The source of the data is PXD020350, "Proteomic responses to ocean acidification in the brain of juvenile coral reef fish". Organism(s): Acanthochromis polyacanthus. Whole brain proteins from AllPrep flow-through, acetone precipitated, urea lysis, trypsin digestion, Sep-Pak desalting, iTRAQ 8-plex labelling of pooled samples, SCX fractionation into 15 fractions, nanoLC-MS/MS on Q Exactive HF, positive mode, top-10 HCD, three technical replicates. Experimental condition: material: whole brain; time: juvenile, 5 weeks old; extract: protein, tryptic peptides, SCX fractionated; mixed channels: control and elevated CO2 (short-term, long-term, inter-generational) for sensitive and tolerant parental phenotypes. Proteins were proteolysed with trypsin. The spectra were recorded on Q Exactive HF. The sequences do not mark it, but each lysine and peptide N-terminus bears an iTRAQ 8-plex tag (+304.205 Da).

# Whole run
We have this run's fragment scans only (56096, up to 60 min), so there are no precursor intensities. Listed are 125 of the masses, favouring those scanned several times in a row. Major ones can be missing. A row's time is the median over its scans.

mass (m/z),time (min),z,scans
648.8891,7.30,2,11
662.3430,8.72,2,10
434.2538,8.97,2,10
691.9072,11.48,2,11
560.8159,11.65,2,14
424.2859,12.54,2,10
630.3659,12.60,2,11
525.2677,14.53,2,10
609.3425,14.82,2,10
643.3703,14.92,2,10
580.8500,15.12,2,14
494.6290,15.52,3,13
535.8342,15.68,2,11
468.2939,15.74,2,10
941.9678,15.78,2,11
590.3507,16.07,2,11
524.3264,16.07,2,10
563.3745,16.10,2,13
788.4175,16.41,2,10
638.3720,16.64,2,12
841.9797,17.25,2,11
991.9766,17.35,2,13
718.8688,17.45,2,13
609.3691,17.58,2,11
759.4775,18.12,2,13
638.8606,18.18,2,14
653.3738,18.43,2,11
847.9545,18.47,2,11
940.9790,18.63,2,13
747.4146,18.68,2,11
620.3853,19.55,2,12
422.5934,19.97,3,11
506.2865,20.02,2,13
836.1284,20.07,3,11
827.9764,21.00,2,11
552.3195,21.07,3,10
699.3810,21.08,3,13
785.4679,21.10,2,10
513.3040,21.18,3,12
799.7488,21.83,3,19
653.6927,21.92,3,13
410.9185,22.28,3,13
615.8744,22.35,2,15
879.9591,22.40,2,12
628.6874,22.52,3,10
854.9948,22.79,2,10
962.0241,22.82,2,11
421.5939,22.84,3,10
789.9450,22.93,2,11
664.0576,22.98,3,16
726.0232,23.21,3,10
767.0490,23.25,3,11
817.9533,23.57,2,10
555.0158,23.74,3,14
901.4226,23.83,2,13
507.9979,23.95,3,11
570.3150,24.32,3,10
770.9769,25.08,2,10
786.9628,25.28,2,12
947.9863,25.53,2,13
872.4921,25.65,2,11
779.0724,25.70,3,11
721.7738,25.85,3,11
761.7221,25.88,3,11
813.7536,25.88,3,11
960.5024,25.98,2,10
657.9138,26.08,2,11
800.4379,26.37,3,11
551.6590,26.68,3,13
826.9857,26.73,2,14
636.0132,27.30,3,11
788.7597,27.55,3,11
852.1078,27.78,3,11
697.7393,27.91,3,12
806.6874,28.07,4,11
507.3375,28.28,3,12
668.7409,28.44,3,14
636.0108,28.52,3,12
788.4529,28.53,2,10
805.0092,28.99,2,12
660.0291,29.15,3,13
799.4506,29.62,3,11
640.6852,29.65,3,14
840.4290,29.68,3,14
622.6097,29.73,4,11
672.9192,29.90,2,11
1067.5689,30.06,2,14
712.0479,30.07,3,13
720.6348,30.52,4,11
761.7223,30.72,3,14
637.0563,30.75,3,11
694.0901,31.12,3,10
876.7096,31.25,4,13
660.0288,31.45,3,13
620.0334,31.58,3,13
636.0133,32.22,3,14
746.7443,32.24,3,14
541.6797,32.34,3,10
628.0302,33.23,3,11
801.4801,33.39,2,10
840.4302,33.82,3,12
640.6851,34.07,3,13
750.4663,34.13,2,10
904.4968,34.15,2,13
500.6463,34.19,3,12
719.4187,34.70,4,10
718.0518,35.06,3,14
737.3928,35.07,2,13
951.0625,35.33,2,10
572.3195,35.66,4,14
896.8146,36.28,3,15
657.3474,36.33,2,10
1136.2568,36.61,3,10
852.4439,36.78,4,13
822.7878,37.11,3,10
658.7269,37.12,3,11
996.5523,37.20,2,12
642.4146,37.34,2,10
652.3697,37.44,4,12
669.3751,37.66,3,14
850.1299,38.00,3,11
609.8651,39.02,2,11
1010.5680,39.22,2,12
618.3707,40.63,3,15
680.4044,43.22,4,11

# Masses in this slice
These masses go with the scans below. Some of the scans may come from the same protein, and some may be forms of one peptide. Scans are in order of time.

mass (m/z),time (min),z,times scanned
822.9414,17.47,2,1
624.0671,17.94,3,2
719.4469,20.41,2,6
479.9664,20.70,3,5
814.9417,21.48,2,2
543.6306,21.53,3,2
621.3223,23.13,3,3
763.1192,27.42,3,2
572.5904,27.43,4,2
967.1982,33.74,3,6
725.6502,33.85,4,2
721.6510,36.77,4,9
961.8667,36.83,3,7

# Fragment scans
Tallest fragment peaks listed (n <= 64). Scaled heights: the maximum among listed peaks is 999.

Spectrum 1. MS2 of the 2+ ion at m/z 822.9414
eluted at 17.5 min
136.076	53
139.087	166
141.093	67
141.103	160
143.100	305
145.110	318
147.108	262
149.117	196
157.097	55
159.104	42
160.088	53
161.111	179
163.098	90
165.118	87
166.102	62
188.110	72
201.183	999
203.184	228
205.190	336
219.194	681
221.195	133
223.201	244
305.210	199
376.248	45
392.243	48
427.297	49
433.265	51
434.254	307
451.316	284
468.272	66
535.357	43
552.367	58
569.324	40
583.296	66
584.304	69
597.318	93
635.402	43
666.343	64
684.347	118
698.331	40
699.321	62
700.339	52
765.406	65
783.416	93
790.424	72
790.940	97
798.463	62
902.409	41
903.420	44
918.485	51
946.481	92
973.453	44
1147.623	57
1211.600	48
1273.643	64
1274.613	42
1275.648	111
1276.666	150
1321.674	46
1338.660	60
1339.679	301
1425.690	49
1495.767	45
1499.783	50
Best hit: EYSVYM[Oxidation]TK, very strong
Protein: Aspartate aminotransferase (A0A3Q1GDW7)
Peak labels: 451.32 y1, 552.37 y2, 434.25 b1, 597.32 b2, 684.35 b3, 783.42 b4, 946.48 b5, 635.40 y3-64, 798.46 y4-64, 1147.62 y7-64, 666.34 b3-18, 765.41 b4-18, 569.32 a2, 918.49 a5, 790.94 prec-64^2+, 136.08 imm(Y), 305.21 intact tag

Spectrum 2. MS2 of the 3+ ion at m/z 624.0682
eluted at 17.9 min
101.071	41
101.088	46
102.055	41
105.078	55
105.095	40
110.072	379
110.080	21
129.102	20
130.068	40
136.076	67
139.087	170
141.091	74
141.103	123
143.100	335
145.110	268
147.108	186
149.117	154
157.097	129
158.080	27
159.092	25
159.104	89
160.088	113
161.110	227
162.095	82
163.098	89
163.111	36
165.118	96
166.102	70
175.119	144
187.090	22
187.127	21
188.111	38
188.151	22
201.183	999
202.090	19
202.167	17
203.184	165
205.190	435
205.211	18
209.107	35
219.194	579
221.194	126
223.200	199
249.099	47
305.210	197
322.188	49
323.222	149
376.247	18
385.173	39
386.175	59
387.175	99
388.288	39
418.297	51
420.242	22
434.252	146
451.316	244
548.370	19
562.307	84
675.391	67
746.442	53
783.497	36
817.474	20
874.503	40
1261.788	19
Best hit: EQLAAGLKK, strong
Protein: Aspartate aminotransferase (A0A3Q1GDW7)
Peak labels: 451.32 y1, 434.25 b1, 562.31 b2, 675.39 b3, 746.44 b4, 817.47 b5, 874.50 b6, 101.07 imm(Q), 102.06 imm(E), 305.21 intact tag

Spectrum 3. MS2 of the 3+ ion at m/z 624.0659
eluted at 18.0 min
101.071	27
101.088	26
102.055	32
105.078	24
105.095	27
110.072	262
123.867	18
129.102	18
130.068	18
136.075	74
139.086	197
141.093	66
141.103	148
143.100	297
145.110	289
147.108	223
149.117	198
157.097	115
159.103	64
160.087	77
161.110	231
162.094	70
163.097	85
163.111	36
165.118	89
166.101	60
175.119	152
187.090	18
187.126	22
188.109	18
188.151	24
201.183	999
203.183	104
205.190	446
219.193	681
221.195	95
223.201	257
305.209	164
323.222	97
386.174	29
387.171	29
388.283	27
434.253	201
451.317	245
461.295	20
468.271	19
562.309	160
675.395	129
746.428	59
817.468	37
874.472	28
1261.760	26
The same precursor as scan 2 and at about the same time. Shared peaks include scan 2's b1, b2, b3, b4, b5 and y1.
Best hit: EQLAAGLKK, strong
Protein: Aspartate aminotransferase (A0A3Q1GDW7)
Peak labels: 451.32 y1, 434.25 b1, 562.31 b2, 675.40 b3, 746.43 b4, 817.47 b5, 101.07 imm(Q), 102.06 imm(E), 305.21 intact tag

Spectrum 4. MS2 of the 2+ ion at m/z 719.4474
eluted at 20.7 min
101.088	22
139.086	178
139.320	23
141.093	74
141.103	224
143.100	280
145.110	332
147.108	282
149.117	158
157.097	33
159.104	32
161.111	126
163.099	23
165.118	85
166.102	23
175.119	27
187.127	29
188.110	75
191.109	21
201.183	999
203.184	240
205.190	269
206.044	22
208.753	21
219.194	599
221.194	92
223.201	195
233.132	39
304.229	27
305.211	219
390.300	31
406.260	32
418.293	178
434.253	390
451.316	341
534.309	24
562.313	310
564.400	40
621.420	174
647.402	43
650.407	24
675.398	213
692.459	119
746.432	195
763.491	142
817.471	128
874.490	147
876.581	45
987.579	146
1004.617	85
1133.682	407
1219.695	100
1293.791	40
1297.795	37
Relative to scan 3, this peptide measures about 432.30 Da lighter. Shared peaks include that scan's b1, b2, b3, b4, b5 and y1.
Best hit: EQLAAGLK, very strong
Protein: Aspartate aminotransferase (A0A3Q1GDW7)
Peak labels: 451.32 y1, 564.40 y2, 621.42 y3, 692.46 y4, 763.49 y5, 876.58 y6, 434.25 b1, 562.31 b2, 675.40 b3, 746.43 b4, 817.47 b5, 874.49 b6, 987.58 b7, 406.26 a1, 647.40 a3, 305.21 intact tag

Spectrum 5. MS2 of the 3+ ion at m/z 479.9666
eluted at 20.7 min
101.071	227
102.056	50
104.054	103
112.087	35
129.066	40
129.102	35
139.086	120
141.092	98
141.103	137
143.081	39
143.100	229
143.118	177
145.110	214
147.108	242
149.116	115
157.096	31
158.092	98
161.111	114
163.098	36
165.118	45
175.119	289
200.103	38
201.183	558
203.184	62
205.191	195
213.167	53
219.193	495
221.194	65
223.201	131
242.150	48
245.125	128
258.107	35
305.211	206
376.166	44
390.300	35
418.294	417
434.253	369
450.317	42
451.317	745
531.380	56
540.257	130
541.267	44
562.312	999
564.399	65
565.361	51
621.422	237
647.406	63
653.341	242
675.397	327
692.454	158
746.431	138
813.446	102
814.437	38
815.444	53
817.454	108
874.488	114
Same neutral mass as scan 4, in a different charge state and at about the same time. Shared peaks include that scan's b2, b3, b4, b6, y1, y2, y3 and y4.
Best hit: EQLAAGLK, very strong
Protein: Aspartate aminotransferase (A0A3Q1GDW7)
Peak labels: 451.32 y1, 564.40 y2, 621.42 y3, 692.45 y4, 434.25 b1, 562.31 b2, 675.40 b3, 746.43 b4, 874.49 b6, 647.41 a3, 200.10 internal-AAG, 242.15 internal-AGL, 101.07 imm(Q), 102.06 imm(E), 305.21 intact tag

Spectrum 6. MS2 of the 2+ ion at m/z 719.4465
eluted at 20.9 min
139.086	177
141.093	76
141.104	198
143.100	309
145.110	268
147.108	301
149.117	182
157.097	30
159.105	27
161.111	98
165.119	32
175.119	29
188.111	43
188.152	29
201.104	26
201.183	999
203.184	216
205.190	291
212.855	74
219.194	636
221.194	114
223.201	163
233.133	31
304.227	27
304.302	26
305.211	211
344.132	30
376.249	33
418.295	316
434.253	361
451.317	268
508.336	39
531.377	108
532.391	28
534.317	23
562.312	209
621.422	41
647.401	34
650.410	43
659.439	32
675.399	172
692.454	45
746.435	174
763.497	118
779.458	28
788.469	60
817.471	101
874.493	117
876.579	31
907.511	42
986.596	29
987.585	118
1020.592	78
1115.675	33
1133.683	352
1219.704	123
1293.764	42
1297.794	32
Same neutral mass as scan 5, at another charge and at about the same time. Recurring here: scan 5's b1, b2, b3, b4, b6, y1, y3 and y4.
Best hit: EQLAAGLK, very strong
Protein: Aspartate aminotransferase (A0A3Q1GDW7)
Peak labels: 451.32 y1, 621.42 y3, 692.45 y4, 763.50 y5, 876.58 y6, 434.25 b1, 562.31 b2, 675.40 b3, 746.44 b4, 817.47 b5, 874.49 b6, 534.32 a2, 647.40 a3, 305.21 intact tag

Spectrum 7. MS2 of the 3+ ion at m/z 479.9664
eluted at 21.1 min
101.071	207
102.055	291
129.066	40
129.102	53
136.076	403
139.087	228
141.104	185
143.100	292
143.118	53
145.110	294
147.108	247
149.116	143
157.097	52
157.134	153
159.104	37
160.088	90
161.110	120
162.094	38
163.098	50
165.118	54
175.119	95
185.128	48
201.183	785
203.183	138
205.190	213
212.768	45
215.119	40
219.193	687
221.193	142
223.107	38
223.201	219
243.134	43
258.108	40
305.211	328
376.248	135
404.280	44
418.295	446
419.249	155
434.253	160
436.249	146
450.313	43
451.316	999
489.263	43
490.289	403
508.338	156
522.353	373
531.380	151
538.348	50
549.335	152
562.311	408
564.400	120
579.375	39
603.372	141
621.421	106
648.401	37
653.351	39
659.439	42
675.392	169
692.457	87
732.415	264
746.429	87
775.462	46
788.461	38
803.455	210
Same precursor as scan 5 and at about the same time. The peaks in common include that scan's b1, b2, b3, b4, y1, y2, y3 and y4.
Best hit: EQLAAGLK, very strong
Protein: Aspartate aminotransferase (A0A3Q1GDW7)
Peak labels: 451.32 y1, 564.40 y2, 621.42 y3, 692.46 y4, 434.25 b1, 562.31 b2, 675.39 b3, 746.43 b4, 101.07 imm(Q), 102.06 imm(E), 305.21 intact tag

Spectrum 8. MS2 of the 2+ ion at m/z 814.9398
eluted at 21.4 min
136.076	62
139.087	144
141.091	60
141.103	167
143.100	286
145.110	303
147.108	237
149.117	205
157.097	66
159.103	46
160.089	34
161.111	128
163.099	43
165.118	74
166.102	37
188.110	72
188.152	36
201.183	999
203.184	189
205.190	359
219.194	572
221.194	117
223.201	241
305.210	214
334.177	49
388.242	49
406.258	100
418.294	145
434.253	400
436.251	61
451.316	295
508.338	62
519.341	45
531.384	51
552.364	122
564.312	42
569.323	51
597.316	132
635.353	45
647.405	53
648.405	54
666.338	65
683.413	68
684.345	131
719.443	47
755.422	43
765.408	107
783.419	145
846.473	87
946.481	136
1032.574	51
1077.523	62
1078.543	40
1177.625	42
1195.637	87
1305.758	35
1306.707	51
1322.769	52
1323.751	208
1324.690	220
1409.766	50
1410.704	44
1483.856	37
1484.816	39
Relative to scan 1, this peptide measures about 16.00 Da lighter. The peaks in common include scan 1's b1, b2, b3, b4, b5, y1 and y2.
Best hit: EYSVYMTK, very strong
Protein: Aspartate aminotransferase (A0A3Q1GDW7)
Peak labels: 451.32 y1, 552.36 y2, 683.41 y3, 846.47 y4, 1032.57 y6, 1195.64 y7, 434.25 b1, 597.32 b2, 684.35 b3, 783.42 b4, 946.48 b5, 1077.52 b6, 1177.63 y7-18, 666.34 b3-18, 765.41 b4-18, 406.26 a1, 569.32 a2, 755.42 a4, 136.08 imm(Y), 305.21 intact tag

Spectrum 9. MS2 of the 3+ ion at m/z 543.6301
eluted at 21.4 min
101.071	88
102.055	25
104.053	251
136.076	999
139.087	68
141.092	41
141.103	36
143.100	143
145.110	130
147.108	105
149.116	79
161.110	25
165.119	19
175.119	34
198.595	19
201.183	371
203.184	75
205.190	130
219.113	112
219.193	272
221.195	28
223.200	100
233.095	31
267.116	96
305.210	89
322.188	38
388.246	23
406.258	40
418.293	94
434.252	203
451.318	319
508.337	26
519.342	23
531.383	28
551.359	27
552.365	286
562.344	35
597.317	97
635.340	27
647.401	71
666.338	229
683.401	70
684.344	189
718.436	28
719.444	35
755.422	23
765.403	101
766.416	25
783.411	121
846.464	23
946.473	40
The same neutral mass as scan 8, at another charge and at about the same time. Recurring here: that scan's b2, b3, b4, b5, y1, y2, y3 and y4.
Best hit: EYSVYMTK, very strong
Protein: Aspartate aminotransferase (A0A3Q1GDW7)
Peak labels: 451.32 y1, 552.37 y2, 683.40 y3, 846.46 y4, 434.25 b1, 597.32 b2, 684.34 b3, 783.41 b4, 946.47 b5, 666.34 b3-18, 765.40 b4-18, 406.26 a1, 755.42 a4, 233.10 internal-MT, 102.06 imm(E), 104.05 imm(M), 136.08 imm(Y), 305.21 intact tag

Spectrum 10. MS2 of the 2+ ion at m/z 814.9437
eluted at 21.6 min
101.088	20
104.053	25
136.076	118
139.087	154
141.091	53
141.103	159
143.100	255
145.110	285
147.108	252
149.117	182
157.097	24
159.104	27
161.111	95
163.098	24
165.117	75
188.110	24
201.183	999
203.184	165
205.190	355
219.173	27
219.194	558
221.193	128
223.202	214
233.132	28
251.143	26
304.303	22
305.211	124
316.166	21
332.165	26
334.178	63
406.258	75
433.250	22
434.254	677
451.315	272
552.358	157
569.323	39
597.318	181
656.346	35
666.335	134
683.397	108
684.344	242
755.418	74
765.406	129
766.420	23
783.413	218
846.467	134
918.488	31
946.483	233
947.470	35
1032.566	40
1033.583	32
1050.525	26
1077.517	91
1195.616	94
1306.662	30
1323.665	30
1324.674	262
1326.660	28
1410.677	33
The same neutral mass as scan 9, at another charge and at about the same time. Shared peaks include scan 9's b2, b3, b4, b5, y1, y2, y3 and y4.
Best hit: EYSVYMTK, very strong
Protein: Aspartate aminotransferase (A0A3Q1GDW7)
Peak labels: 451.32 y1, 552.36 y2, 683.40 y3, 846.47 y4, 1032.57 y6, 1195.62 y7, 434.25 b1, 597.32 b2, 684.34 b3, 783.41 b4, 946.48 b5, 1077.52 b6, 666.34 b3-18, 765.41 b4-18, 406.26 a1, 569.32 a2, 656.35 a3, 755.42 a4, 918.49 a5, 104.05 imm(M), 136.08 imm(Y), 305.21 intact tag

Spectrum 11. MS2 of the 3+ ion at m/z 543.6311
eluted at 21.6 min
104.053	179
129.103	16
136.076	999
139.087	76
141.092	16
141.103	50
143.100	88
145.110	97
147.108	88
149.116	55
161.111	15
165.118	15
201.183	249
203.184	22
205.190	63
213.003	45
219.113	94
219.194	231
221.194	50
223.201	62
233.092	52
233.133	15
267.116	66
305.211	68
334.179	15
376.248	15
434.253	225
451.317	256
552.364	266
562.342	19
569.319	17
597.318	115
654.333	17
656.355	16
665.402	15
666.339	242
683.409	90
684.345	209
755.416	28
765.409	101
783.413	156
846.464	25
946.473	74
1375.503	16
Same neutral mass as scan 10, at another charge and at about the same time. The peaks in common include that scan's b2, b3, b4, b5, y1, y2, y3 and y4.
Best hit: EYSVYMTK, very strong
Protein: Aspartate aminotransferase (A0A3Q1GDW7)
Peak labels: 451.32 y1, 552.36 y2, 683.41 y3, 846.46 y4, 434.25 b1, 597.32 b2, 684.35 b3, 783.41 b4, 946.47 b5, 665.40 y3-18, 666.34 b3-18, 765.41 b4-18, 569.32 a2, 656.36 a3, 755.42 a4, 104.05 imm(M), 136.08 imm(Y), 305.21 intact tag

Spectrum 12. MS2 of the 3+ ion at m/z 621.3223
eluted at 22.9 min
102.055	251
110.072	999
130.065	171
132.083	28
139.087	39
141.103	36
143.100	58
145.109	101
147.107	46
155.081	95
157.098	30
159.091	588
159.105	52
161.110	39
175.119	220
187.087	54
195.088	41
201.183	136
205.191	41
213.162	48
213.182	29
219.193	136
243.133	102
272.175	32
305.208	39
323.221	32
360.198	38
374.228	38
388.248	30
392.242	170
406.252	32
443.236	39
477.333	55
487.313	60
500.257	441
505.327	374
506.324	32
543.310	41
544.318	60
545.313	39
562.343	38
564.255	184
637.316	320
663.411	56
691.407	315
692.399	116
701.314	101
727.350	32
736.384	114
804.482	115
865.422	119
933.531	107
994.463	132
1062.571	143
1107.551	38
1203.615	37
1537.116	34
Best hit: SLWLEEVHGM[Oxidation]ANR, very strong
Protein: Aspartate aminotransferase (A0A3Q1GDW7)
Peak labels: 175.12 y1, 360.20 y3, 564.26 y5, 701.31 y6, 392.24 b1, 505.33 b2, 691.41 b3, 804.48 b4, 933.53 b5, 1062.57 b6, 443.24 y4-64, 500.26 y5-64, 637.32 y6-64, 736.38 y7-64, 865.42 y8-64, 994.46 y9-64, 1107.55 y10-64, 727.35 y12-17^2+, 487.31 b2-18, 477.33 a2, 663.41 a3, 195.09 internal-HG, 243.13 internal-LE, 102.06 imm(E), 110.07 imm(H), 159.09 imm(W)

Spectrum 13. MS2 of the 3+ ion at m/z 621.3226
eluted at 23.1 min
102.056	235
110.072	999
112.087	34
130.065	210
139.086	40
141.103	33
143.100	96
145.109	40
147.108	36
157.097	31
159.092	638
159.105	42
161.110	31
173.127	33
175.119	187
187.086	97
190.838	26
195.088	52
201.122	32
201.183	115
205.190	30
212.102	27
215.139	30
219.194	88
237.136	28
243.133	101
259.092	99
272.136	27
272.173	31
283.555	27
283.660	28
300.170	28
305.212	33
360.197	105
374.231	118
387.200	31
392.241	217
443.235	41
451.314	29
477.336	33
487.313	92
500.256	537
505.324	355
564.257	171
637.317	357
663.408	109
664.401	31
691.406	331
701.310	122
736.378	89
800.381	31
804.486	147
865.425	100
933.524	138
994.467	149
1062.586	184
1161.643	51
The same precursor as scan 12 and at about the same time. Recurring here: that scan's b3, b4, b5, b6, y1, y3, y5 and y6.
Best hit: SLWLEEVHGM[Oxidation]ANR, very strong
Protein: Aspartate aminotransferase (A0A3Q1GDW7)
Peak labels: 175.12 y1, 360.20 y3, 564.26 y5, 701.31 y6, 800.38 y7, 392.24 b1, 505.32 b2, 691.41 b3, 804.49 b4, 933.52 b5, 1062.59 b6, 1161.64 b7, 272.14 y2-17, 443.24 y4-64, 500.26 y5-64, 637.32 y6-64, 736.38 y7-64, 865.43 y8-64, 994.47 y9-64, 487.31 b2-18, 477.34 a2, 663.41 a3, 195.09 internal-HG, 215.14 internal-LE-28, 243.13 internal-LE, 259.09 internal-EE, 272.17 internal-LW-28, 300.17 internal-LW, 102.06 imm(E), 110.07 imm(H), 112.09 imm(R-17), 159.09 imm(W), 305.21 intact tag

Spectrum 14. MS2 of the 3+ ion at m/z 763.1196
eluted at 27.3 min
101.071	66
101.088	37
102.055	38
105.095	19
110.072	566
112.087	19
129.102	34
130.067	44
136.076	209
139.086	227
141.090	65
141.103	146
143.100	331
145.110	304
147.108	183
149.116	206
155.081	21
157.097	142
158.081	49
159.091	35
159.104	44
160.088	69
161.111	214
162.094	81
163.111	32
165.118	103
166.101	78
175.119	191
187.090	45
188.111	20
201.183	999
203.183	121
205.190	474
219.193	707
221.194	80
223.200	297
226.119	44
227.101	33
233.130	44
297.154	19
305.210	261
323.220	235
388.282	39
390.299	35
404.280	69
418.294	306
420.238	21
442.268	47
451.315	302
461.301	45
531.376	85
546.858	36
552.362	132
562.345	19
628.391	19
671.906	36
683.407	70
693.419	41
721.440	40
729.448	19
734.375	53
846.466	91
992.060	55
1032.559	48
Relative to scan 10, the neutral mass is about 658.46 Da heavier. Recurring here: scan 10's y1, y2, y3, y4 and y6.
Best hit: IIKEYSVYMTK, very strong
Protein: Aspartate aminotransferase (A0A3Q1GDW7)
Peak labels: 451.32 y1, 552.36 y2, 683.41 y3, 846.47 y4, 1032.56 y6, 418.29 b1, 531.38 b2, 546.86 b4^2+, 628.39 b5^2+, 671.91 b6^2+, 721.44 b7^2+, 390.30 a1, 102.06 imm(E), 136.08 imm(Y), 305.21 intact tag

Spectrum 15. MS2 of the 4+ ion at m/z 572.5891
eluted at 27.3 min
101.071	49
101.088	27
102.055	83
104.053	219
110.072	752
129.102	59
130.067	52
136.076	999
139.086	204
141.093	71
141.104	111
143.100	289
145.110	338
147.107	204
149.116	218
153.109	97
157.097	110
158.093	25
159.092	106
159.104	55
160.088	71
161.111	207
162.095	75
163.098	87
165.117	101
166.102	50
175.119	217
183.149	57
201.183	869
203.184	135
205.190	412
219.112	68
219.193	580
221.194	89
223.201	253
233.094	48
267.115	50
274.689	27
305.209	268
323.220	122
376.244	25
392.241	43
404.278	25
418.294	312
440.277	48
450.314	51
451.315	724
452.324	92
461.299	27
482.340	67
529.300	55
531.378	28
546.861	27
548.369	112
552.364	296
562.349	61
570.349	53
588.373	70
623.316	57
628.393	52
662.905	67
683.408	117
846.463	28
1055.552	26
Same neutral mass as scan 14, at another charge and at about the same time. Recurring here: that scan's b1, b2, b4^2+, b5^2+, y1, y2, y3 and y4.
Best hit: IIKEYSVYMTK, strong
Protein: Aspartate aminotransferase (A0A3Q1GDW7)
Peak labels: 451.32 y1, 552.36 y2, 683.41 y3, 846.46 y4, 418.29 b1, 531.38 b2, 482.34 b3^2+, 546.86 b4^2+, 628.39 b5^2+, 662.91 b6-18^2+, 102.06 imm(E), 104.05 imm(M), 136.08 imm(Y), 305.21 intact tag

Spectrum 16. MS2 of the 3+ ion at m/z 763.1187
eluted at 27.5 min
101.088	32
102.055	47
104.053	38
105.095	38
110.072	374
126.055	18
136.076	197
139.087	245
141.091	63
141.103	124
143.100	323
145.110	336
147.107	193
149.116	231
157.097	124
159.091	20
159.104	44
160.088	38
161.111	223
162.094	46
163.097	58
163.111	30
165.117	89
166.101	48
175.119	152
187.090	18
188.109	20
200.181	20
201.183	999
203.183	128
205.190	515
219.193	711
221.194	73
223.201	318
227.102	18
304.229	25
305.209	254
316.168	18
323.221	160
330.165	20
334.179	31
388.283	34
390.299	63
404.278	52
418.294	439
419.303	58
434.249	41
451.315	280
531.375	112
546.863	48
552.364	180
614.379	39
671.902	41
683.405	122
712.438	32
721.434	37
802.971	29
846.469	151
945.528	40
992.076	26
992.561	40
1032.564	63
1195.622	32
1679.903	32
Same precursor as scan 14 and at about the same time. The peaks in common include scan 14's b4^2+, b6^2+, b7^2+, y1, y2, y3, y4 and y6.
Best hit: IIKEYSVYMTK, very strong
Protein: Aspartate aminotransferase (A0A3Q1GDW7)
Peak labels: 451.32 y1, 552.36 y2, 683.41 y3, 846.47 y4, 945.53 y5, 1032.56 y6, 1195.62 y7, 418.29 b1, 531.38 b2, 546.86 b4^2+, 671.90 b6^2+, 721.43 b7^2+, 802.97 b8^2+, 712.44 b7-18^2+, 390.30 a1, 102.06 imm(E), 104.05 imm(M), 136.08 imm(Y), 305.21 intact tag

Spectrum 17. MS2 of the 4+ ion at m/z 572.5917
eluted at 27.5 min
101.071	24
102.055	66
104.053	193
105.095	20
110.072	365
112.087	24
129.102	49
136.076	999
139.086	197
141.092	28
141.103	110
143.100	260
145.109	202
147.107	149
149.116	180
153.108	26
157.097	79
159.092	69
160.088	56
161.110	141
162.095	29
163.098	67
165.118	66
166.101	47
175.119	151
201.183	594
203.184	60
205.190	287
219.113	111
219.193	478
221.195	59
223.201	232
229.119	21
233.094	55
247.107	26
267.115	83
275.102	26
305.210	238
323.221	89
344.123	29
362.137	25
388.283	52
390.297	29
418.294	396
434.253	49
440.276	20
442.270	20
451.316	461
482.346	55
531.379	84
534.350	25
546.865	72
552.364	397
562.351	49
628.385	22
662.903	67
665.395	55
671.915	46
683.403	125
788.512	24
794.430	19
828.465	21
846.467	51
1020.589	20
The same neutral mass as scan 14, in a different charge state and at about the same time. The peaks in common include scan 14's b1, b2, b4^2+, b6^2+, y1, y2, y3 and y4.
Best hit: IIKEYSVYMTK, very strong
Protein: Aspartate aminotransferase (A0A3Q1GDW7)
Peak labels: 451.32 y1, 552.36 y2, 683.40 y3, 846.47 y4, 418.29 b1, 531.38 b2, 482.35 b3^2+, 546.87 b4^2+, 671.92 b6^2+, 534.35 y2-18, 665.40 y3-18, 662.90 b6-18^2+, 390.30 a1, 102.06 imm(E), 104.05 imm(M), 136.08 imm(Y), 305.21 intact tag

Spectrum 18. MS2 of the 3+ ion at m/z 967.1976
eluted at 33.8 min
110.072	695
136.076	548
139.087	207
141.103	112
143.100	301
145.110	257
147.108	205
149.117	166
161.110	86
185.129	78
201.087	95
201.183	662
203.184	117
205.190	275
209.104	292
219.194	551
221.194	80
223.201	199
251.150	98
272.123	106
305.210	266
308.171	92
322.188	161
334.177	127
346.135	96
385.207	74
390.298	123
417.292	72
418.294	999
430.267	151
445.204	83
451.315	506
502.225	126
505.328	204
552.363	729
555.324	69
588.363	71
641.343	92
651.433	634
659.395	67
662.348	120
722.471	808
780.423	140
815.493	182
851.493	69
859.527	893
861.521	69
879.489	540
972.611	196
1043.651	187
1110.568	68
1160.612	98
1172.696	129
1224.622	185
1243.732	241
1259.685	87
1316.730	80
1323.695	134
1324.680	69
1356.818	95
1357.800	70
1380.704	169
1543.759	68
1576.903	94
Best hit: ISM[Oxidation]AGVSSGNVGYLAEAIHAVTK, very strong
Protein: Aspartate aminotransferase (A0A3Q1GDW7)
Peak labels: 451.32 y1, 552.36 y2, 651.43 y3, 722.47 y4, 859.53 y5, 430.27 y5^2+, 972.61 y6, 1043.65 y7, 1172.70 y8, 1243.73 y9, 1356.82 y10, 1576.90 y12, 418.29 b1, 505.33 b2, 780.42 b5, 879.49 b6, 1110.57 b9, 1224.62 b10, 1323.70 b11, 1380.70 b12, 1543.76 b13, 588.36 b3-64, 815.49 b6-64, 1160.61 b10-64, 1259.69 b11-64, 390.30 a1, 851.49 a6, 185.13 internal-LA, 201.09 internal-AE, 209.10 internal-HA, 251.15 internal-IH, 272.12 internal-AEA, 308.17 internal-HAV, 322.19 internal-AIH, 334.18 internal-GYL, 346.14 internal-SSGN, 385.21 internal-LAEA, 110.07 imm(H), 136.08 imm(Y), 305.21 intact tag

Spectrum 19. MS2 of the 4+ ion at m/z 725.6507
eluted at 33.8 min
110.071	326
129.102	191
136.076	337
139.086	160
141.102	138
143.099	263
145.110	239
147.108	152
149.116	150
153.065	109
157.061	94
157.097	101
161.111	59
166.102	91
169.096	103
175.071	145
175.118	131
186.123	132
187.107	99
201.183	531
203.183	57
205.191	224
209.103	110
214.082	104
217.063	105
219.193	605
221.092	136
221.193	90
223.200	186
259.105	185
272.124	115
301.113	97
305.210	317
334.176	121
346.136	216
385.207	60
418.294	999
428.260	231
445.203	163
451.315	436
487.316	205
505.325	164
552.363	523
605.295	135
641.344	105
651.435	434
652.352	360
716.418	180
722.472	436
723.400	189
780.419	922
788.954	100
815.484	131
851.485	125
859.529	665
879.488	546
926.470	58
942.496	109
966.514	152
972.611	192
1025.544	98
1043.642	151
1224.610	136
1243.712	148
The same neutral mass as scan 18, at another charge and at about the same time. Shared peaks include scan 18's y1, y2, y3, y4, y5, y6, y7 and y9.
Best hit: ISM[Oxidation]AGVSSGNVGYLAEAIHAVTK, very strong
Protein: Aspartate aminotransferase (A0A3Q1GDW7)
Peak labels: 451.32 y1, 552.36 y2, 651.44 y3, 722.47 y4, 859.53 y5, 972.61 y6, 1043.64 y7, 1243.71 y9, 788.95 y12^2+, 418.29 b1, 505.33 b2, 652.35 b3, 723.40 b4, 780.42 b5, 879.49 b6, 966.51 b7, 1224.61 b10, 487.32 b2-18, 716.42 b5-64, 815.48 b6-64, 129.10 internal-GV-28, 157.06 internal-SS-18, 157.10 internal-GV, 169.10 internal-VS-18, 175.07 internal-SS, 187.11 internal-VS, 209.10 internal-HA, 221.09 internal-GY, 259.11 internal-SGN, 272.12 internal-AEA, 334.18 internal-GYL, 346.14 internal-SSGN, 385.21 internal-LAEA, 110.07 imm(H), 136.08 imm(Y), 305.21 intact tag

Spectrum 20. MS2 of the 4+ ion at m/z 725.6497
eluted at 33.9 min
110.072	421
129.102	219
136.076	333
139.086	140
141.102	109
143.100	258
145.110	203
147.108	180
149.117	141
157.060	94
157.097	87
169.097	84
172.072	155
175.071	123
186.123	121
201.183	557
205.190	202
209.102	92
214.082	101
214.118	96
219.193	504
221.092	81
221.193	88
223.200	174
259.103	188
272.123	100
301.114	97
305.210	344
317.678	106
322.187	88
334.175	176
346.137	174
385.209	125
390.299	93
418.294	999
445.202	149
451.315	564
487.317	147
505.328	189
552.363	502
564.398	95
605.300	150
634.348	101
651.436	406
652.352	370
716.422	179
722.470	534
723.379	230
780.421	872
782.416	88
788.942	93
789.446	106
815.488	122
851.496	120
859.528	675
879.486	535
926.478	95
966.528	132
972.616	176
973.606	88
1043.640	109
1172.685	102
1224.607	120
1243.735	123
Same neutral mass as scan 18, in a different charge state and at about the same time. Shared peaks include scan 18's y2, y3, y4, y5, y6, y7, y8 and y9.
Best hit: ISM[Oxidation]AGVSSGNVGYLAEAIHAVTK, very strong
Protein: Aspartate aminotransferase (A0A3Q1GDW7)
Peak labels: 451.32 y1, 552.36 y2, 651.44 y3, 722.47 y4, 859.53 y5, 972.62 y6, 1043.64 y7, 1172.69 y8, 1243.74 y9, 788.94 y12^2+, 418.29 b1, 505.33 b2, 652.35 b3, 780.42 b5, 879.49 b6, 966.53 b7, 1224.61 b10, 487.32 b2-18, 634.35 b3-18, 716.42 b5-64, 815.49 b6-64, 390.30 a1, 851.50 a6, 129.10 internal-GV-28, 157.06 internal-SS-18, 157.10 internal-GV, 172.07 internal-GN, 175.07 internal-SS, 186.12 internal-NV-28, 209.10 internal-HA, 214.12 internal-NV, 221.09 internal-GY, 259.10 internal-SGN, 272.12 internal-AEA, 322.19 internal-AIH, 334.18 internal-GYL, 346.14 internal-SSGN, 385.21 internal-LAEA, 110.07 imm(H), 136.08 imm(Y), 305.21 intact tag, 789.45 y12^2+ isotope

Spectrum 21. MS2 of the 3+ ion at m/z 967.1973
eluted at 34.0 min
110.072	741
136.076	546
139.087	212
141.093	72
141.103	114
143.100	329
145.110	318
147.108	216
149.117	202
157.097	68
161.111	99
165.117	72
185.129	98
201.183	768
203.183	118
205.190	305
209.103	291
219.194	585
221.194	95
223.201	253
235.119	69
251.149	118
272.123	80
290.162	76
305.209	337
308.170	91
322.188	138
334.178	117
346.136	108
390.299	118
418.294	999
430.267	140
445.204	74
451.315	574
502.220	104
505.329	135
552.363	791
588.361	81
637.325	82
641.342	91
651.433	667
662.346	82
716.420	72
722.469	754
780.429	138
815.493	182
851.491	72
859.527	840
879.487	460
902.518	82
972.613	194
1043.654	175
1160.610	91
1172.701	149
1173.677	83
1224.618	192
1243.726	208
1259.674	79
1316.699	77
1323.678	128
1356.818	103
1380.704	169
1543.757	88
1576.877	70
Same neutral mass as scan 20, at another charge and at about the same time. The peaks in common include that scan's y2, y3, y4, y5, y6, y7, y8 and y9.
Best hit: ISM[Oxidation]AGVSSGNVGYLAEAIHAVTK, very strong
Protein: Aspartate aminotransferase (A0A3Q1GDW7)
Peak labels: 451.32 y1, 552.36 y2, 651.43 y3, 722.47 y4, 859.53 y5, 430.27 y5^2+, 972.61 y6, 1043.65 y7, 1172.70 y8, 1243.73 y9, 1356.82 y10, 1576.88 y12, 418.29 b1, 505.33 b2, 780.43 b5, 879.49 b6, 1224.62 b10, 1323.68 b11, 1380.70 b12, 1543.76 b13, 588.36 b3-64, 716.42 b5-64, 815.49 b6-64, 902.52 b7-64, 1160.61 b10-64, 1316.70 b12-64, 390.30 a1, 851.49 a6, 157.10 internal-GV, 185.13 internal-LA, 209.10 internal-HA, 251.15 internal-IH, 272.12 internal-AEA, 308.17 internal-HAV, 322.19 internal-AIH, 334.18 internal-GYL, 346.14 internal-SSGN, 110.07 imm(H), 136.08 imm(Y), 305.21 intact tag

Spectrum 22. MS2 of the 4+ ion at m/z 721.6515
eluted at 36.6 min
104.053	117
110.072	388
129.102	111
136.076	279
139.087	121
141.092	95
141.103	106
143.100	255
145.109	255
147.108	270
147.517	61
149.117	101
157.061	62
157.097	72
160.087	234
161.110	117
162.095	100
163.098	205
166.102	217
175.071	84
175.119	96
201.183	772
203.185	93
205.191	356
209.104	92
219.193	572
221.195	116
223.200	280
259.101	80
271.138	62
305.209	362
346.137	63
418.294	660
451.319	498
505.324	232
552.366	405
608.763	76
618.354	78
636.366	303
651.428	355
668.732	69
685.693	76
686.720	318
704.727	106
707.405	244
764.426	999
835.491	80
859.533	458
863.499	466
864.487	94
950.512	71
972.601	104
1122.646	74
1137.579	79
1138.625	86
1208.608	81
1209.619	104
Relative to scan 20, this peptide measures about 15.99 Da lighter. The peaks in common include that scan's b1, b2, y1, y2, y3, y5 and y6. Moved by the same mass: scan 20's b3 to 636.37, b5 to 764.43, b6 to 863.50, b10 to 1208.61.
Best hit: ISMAGVSSGNVGYLAEAIHAVTK, very strong
Protein: Aspartate aminotransferase (A0A3Q1GDW7)
Peak labels: 451.32 y1, 552.37 y2, 651.43 y3, 859.53 y5, 972.60 y6, 418.29 b1, 505.32 b2, 636.37 b3, 707.41 b4, 764.43 b5, 863.50 b6, 950.51 b7, 1208.61 b10, 618.35 b3-18, 129.10 internal-GV-28, 157.06 internal-SS-18, 157.10 internal-GV, 175.07 internal-SS, 209.10 internal-HA, 259.10 internal-SGN, 271.14 internal-GNV, 346.14 internal-SSGN, 104.05 imm(M), 110.07 imm(H), 136.08 imm(Y), 305.21 intact tag, 1209.62 b10 isotope

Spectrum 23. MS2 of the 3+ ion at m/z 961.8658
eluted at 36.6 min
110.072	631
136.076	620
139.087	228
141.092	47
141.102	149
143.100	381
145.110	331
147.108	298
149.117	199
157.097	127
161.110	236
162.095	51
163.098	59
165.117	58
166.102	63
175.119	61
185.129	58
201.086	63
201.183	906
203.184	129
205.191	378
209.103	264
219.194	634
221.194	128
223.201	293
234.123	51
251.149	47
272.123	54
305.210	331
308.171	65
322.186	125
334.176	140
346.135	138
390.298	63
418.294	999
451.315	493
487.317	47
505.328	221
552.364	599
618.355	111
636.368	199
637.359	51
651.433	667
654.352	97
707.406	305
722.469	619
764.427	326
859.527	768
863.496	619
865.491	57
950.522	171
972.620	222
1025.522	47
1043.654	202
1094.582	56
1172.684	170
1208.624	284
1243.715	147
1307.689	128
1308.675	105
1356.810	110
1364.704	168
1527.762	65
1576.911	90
Same neutral mass as scan 22, at another charge and at about the same time. The peaks in common include scan 22's b6, b7, b10, y1, y2, y3, y5 and y6.
Best hit: ISMAGVSSGNVGYLAEAIHAVTK, very strong
Protein: Aspartate aminotransferase (A0A3Q1GDW7)
Peak labels: 451.32 y1, 552.36 y2, 651.43 y3, 722.47 y4, 859.53 y5, 972.62 y6, 1043.65 y7, 1172.68 y8, 1243.72 y9, 1356.81 y10, 1576.91 y12, 418.29 b1, 505.33 b2, 636.37 b3, 707.41 b4, 764.43 b5, 863.50 b6, 950.52 b7, 1094.58 b9, 1208.62 b10, 1307.69 b11, 1364.70 b12, 1527.76 b13, 487.32 b2-18, 618.36 b3-18, 390.30 a1, 157.10 internal-GV, 185.13 internal-LA, 201.09 internal-AE, 209.10 internal-HA, 251.15 internal-IH, 272.12 internal-AEA, 308.17 internal-HAV, 322.19 internal-AIH, 334.18 internal-GYL, 346.14 internal-SSGN, 110.07 imm(H), 136.08 imm(Y), 305.21 intact tag

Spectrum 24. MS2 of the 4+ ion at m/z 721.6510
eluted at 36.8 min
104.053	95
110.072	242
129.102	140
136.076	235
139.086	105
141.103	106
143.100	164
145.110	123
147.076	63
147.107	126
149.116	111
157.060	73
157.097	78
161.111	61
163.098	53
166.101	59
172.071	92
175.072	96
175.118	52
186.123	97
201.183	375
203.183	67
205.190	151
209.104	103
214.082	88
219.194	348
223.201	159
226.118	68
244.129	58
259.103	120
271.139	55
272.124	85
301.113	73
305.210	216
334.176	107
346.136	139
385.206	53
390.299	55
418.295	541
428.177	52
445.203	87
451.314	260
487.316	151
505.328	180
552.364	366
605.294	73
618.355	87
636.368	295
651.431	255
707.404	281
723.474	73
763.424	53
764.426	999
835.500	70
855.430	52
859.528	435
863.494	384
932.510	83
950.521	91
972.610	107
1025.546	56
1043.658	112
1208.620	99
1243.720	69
Same neutral mass as scan 23, in a different charge state and at about the same time. Recurring here: that scan's b7, b10, y1, y2, y3, y5, y6 and y9.
Best hit: ISMAGVSSGNVGYLAEAIHAVTK, very strong
Protein: Aspartate aminotransferase (A0A3Q1GDW7)
Peak labels: 451.31 y1, 552.36 y2, 651.43 y3, 859.53 y5, 972.61 y6, 1243.72 y9, 418.30 b1, 505.33 b2, 636.37 b3, 707.40 b4, 764.43 b5, 863.49 b6, 950.52 b7, 1208.62 b10, 487.32 b2-18, 618.36 b3-18, 932.51 b7-18, 390.30 a1, 835.50 a6, 129.10 internal-GV-28, 147.08 internal-SS-28, 157.06 internal-SS-18, 157.10 internal-GV, 172.07 internal-GN, 175.07 internal-SS, 209.10 internal-HA, 226.12 internal-GVS-18, 244.13 internal-GVS, 259.10 internal-SGN, 271.14 internal-GNV, 272.12 internal-AEA, 334.18 internal-GYL, 346.14 internal-SSGN, 385.21 internal-LAEA, 104.05 imm(M), 110.07 imm(H), 136.08 imm(Y), 305.21 intact tag

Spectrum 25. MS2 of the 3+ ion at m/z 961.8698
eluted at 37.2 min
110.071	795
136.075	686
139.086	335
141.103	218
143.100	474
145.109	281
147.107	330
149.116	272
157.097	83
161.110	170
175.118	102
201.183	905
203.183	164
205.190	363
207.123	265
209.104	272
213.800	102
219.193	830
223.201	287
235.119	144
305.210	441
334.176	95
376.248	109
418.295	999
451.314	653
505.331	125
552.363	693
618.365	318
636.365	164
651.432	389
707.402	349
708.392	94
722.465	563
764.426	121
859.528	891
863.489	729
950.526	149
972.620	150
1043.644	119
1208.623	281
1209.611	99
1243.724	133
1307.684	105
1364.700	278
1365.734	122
Same neutral mass as scan 22, in a different charge state. The peaks in common include that scan's b6, b7, b10, y1, y2, y3, y5 and y6.
Best hit: ISMAGVSSGNVGYLAEAIHAVTK, very strong
Protein: Aspartate aminotransferase (A0A3Q1GDW7)
Peak labels: 451.31 y1, 552.36 y2, 651.43 y3, 722.47 y4, 859.53 y5, 972.62 y6, 1043.64 y7, 1243.72 y9, 418.30 b1, 505.33 b2, 636.37 b3, 707.40 b4, 764.43 b5, 863.49 b6, 950.53 b7, 1208.62 b10, 1307.68 b11, 1364.70 b12, 618.37 b3-18, 157.10 internal-GV, 209.10 internal-HA, 334.18 internal-GYL, 110.07 imm(H), 136.08 imm(Y), 305.21 intact tag

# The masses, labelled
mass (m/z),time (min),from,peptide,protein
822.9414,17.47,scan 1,EYSVYM[Oxidation]TK,Aspartate aminotransferase (A0A3Q1GDW7)
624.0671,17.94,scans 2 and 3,EQLAAGLKK,Aspartate aminotransferase (A0A3Q1GDW7)
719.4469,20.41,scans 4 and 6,EQLAAGLK,Aspartate aminotransferase (A0A3Q1GDW7)
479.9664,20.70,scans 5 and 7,EQLAAGLK,Aspartate aminotransferase (A0A3Q1GDW7)
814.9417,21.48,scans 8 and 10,EYSVYMTK,Aspartate aminotransferase (A0A3Q1GDW7)
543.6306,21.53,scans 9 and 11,EYSVYMTK,Aspartate aminotransferase (A0A3Q1GDW7)
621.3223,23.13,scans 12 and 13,SLWLEEVHGM[Oxidation]ANR,Aspartate aminotransferase (A0A3Q1GDW7)
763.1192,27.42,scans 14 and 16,IIKEYSVYMTK,Aspartate aminotransferase (A0A3Q1GDW7)
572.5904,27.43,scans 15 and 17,IIKEYSVYMTK,Aspartate aminotransferase (A0A3Q1GDW7)
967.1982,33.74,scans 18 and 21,ISM[Oxidation]AGVSSGNVGYLAEAIHAVTK,Aspartate aminotransferase (A0A3Q1GDW7)
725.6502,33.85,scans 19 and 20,ISM[Oxidation]AGVSSGNVGYLAEAIHAVTK,Aspartate aminotransferase (A0A3Q1GDW7)
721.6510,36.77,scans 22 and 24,ISMAGVSSGNVGYLAEAIHAVTK,Aspartate aminotransferase (A0A3Q1GDW7)
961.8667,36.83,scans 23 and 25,ISMAGVSSGNVGYLAEAIHAVTK,Aspartate aminotransferase (A0A3Q1GDW7)

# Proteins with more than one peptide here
- Scans 1, 2, 3, 4, 5, 6, 7, 8, 9, 10, 11, 12, 13, 14, 15, 16, 17, 18, 19, 20, 21, 22, 23, 24 and 25: 6 peptides of Aspartate aminotransferase (A0A3Q1GDW7). These scans cover residues 336-348, 354-362, 392-402 and 406-428 of its 428 residues.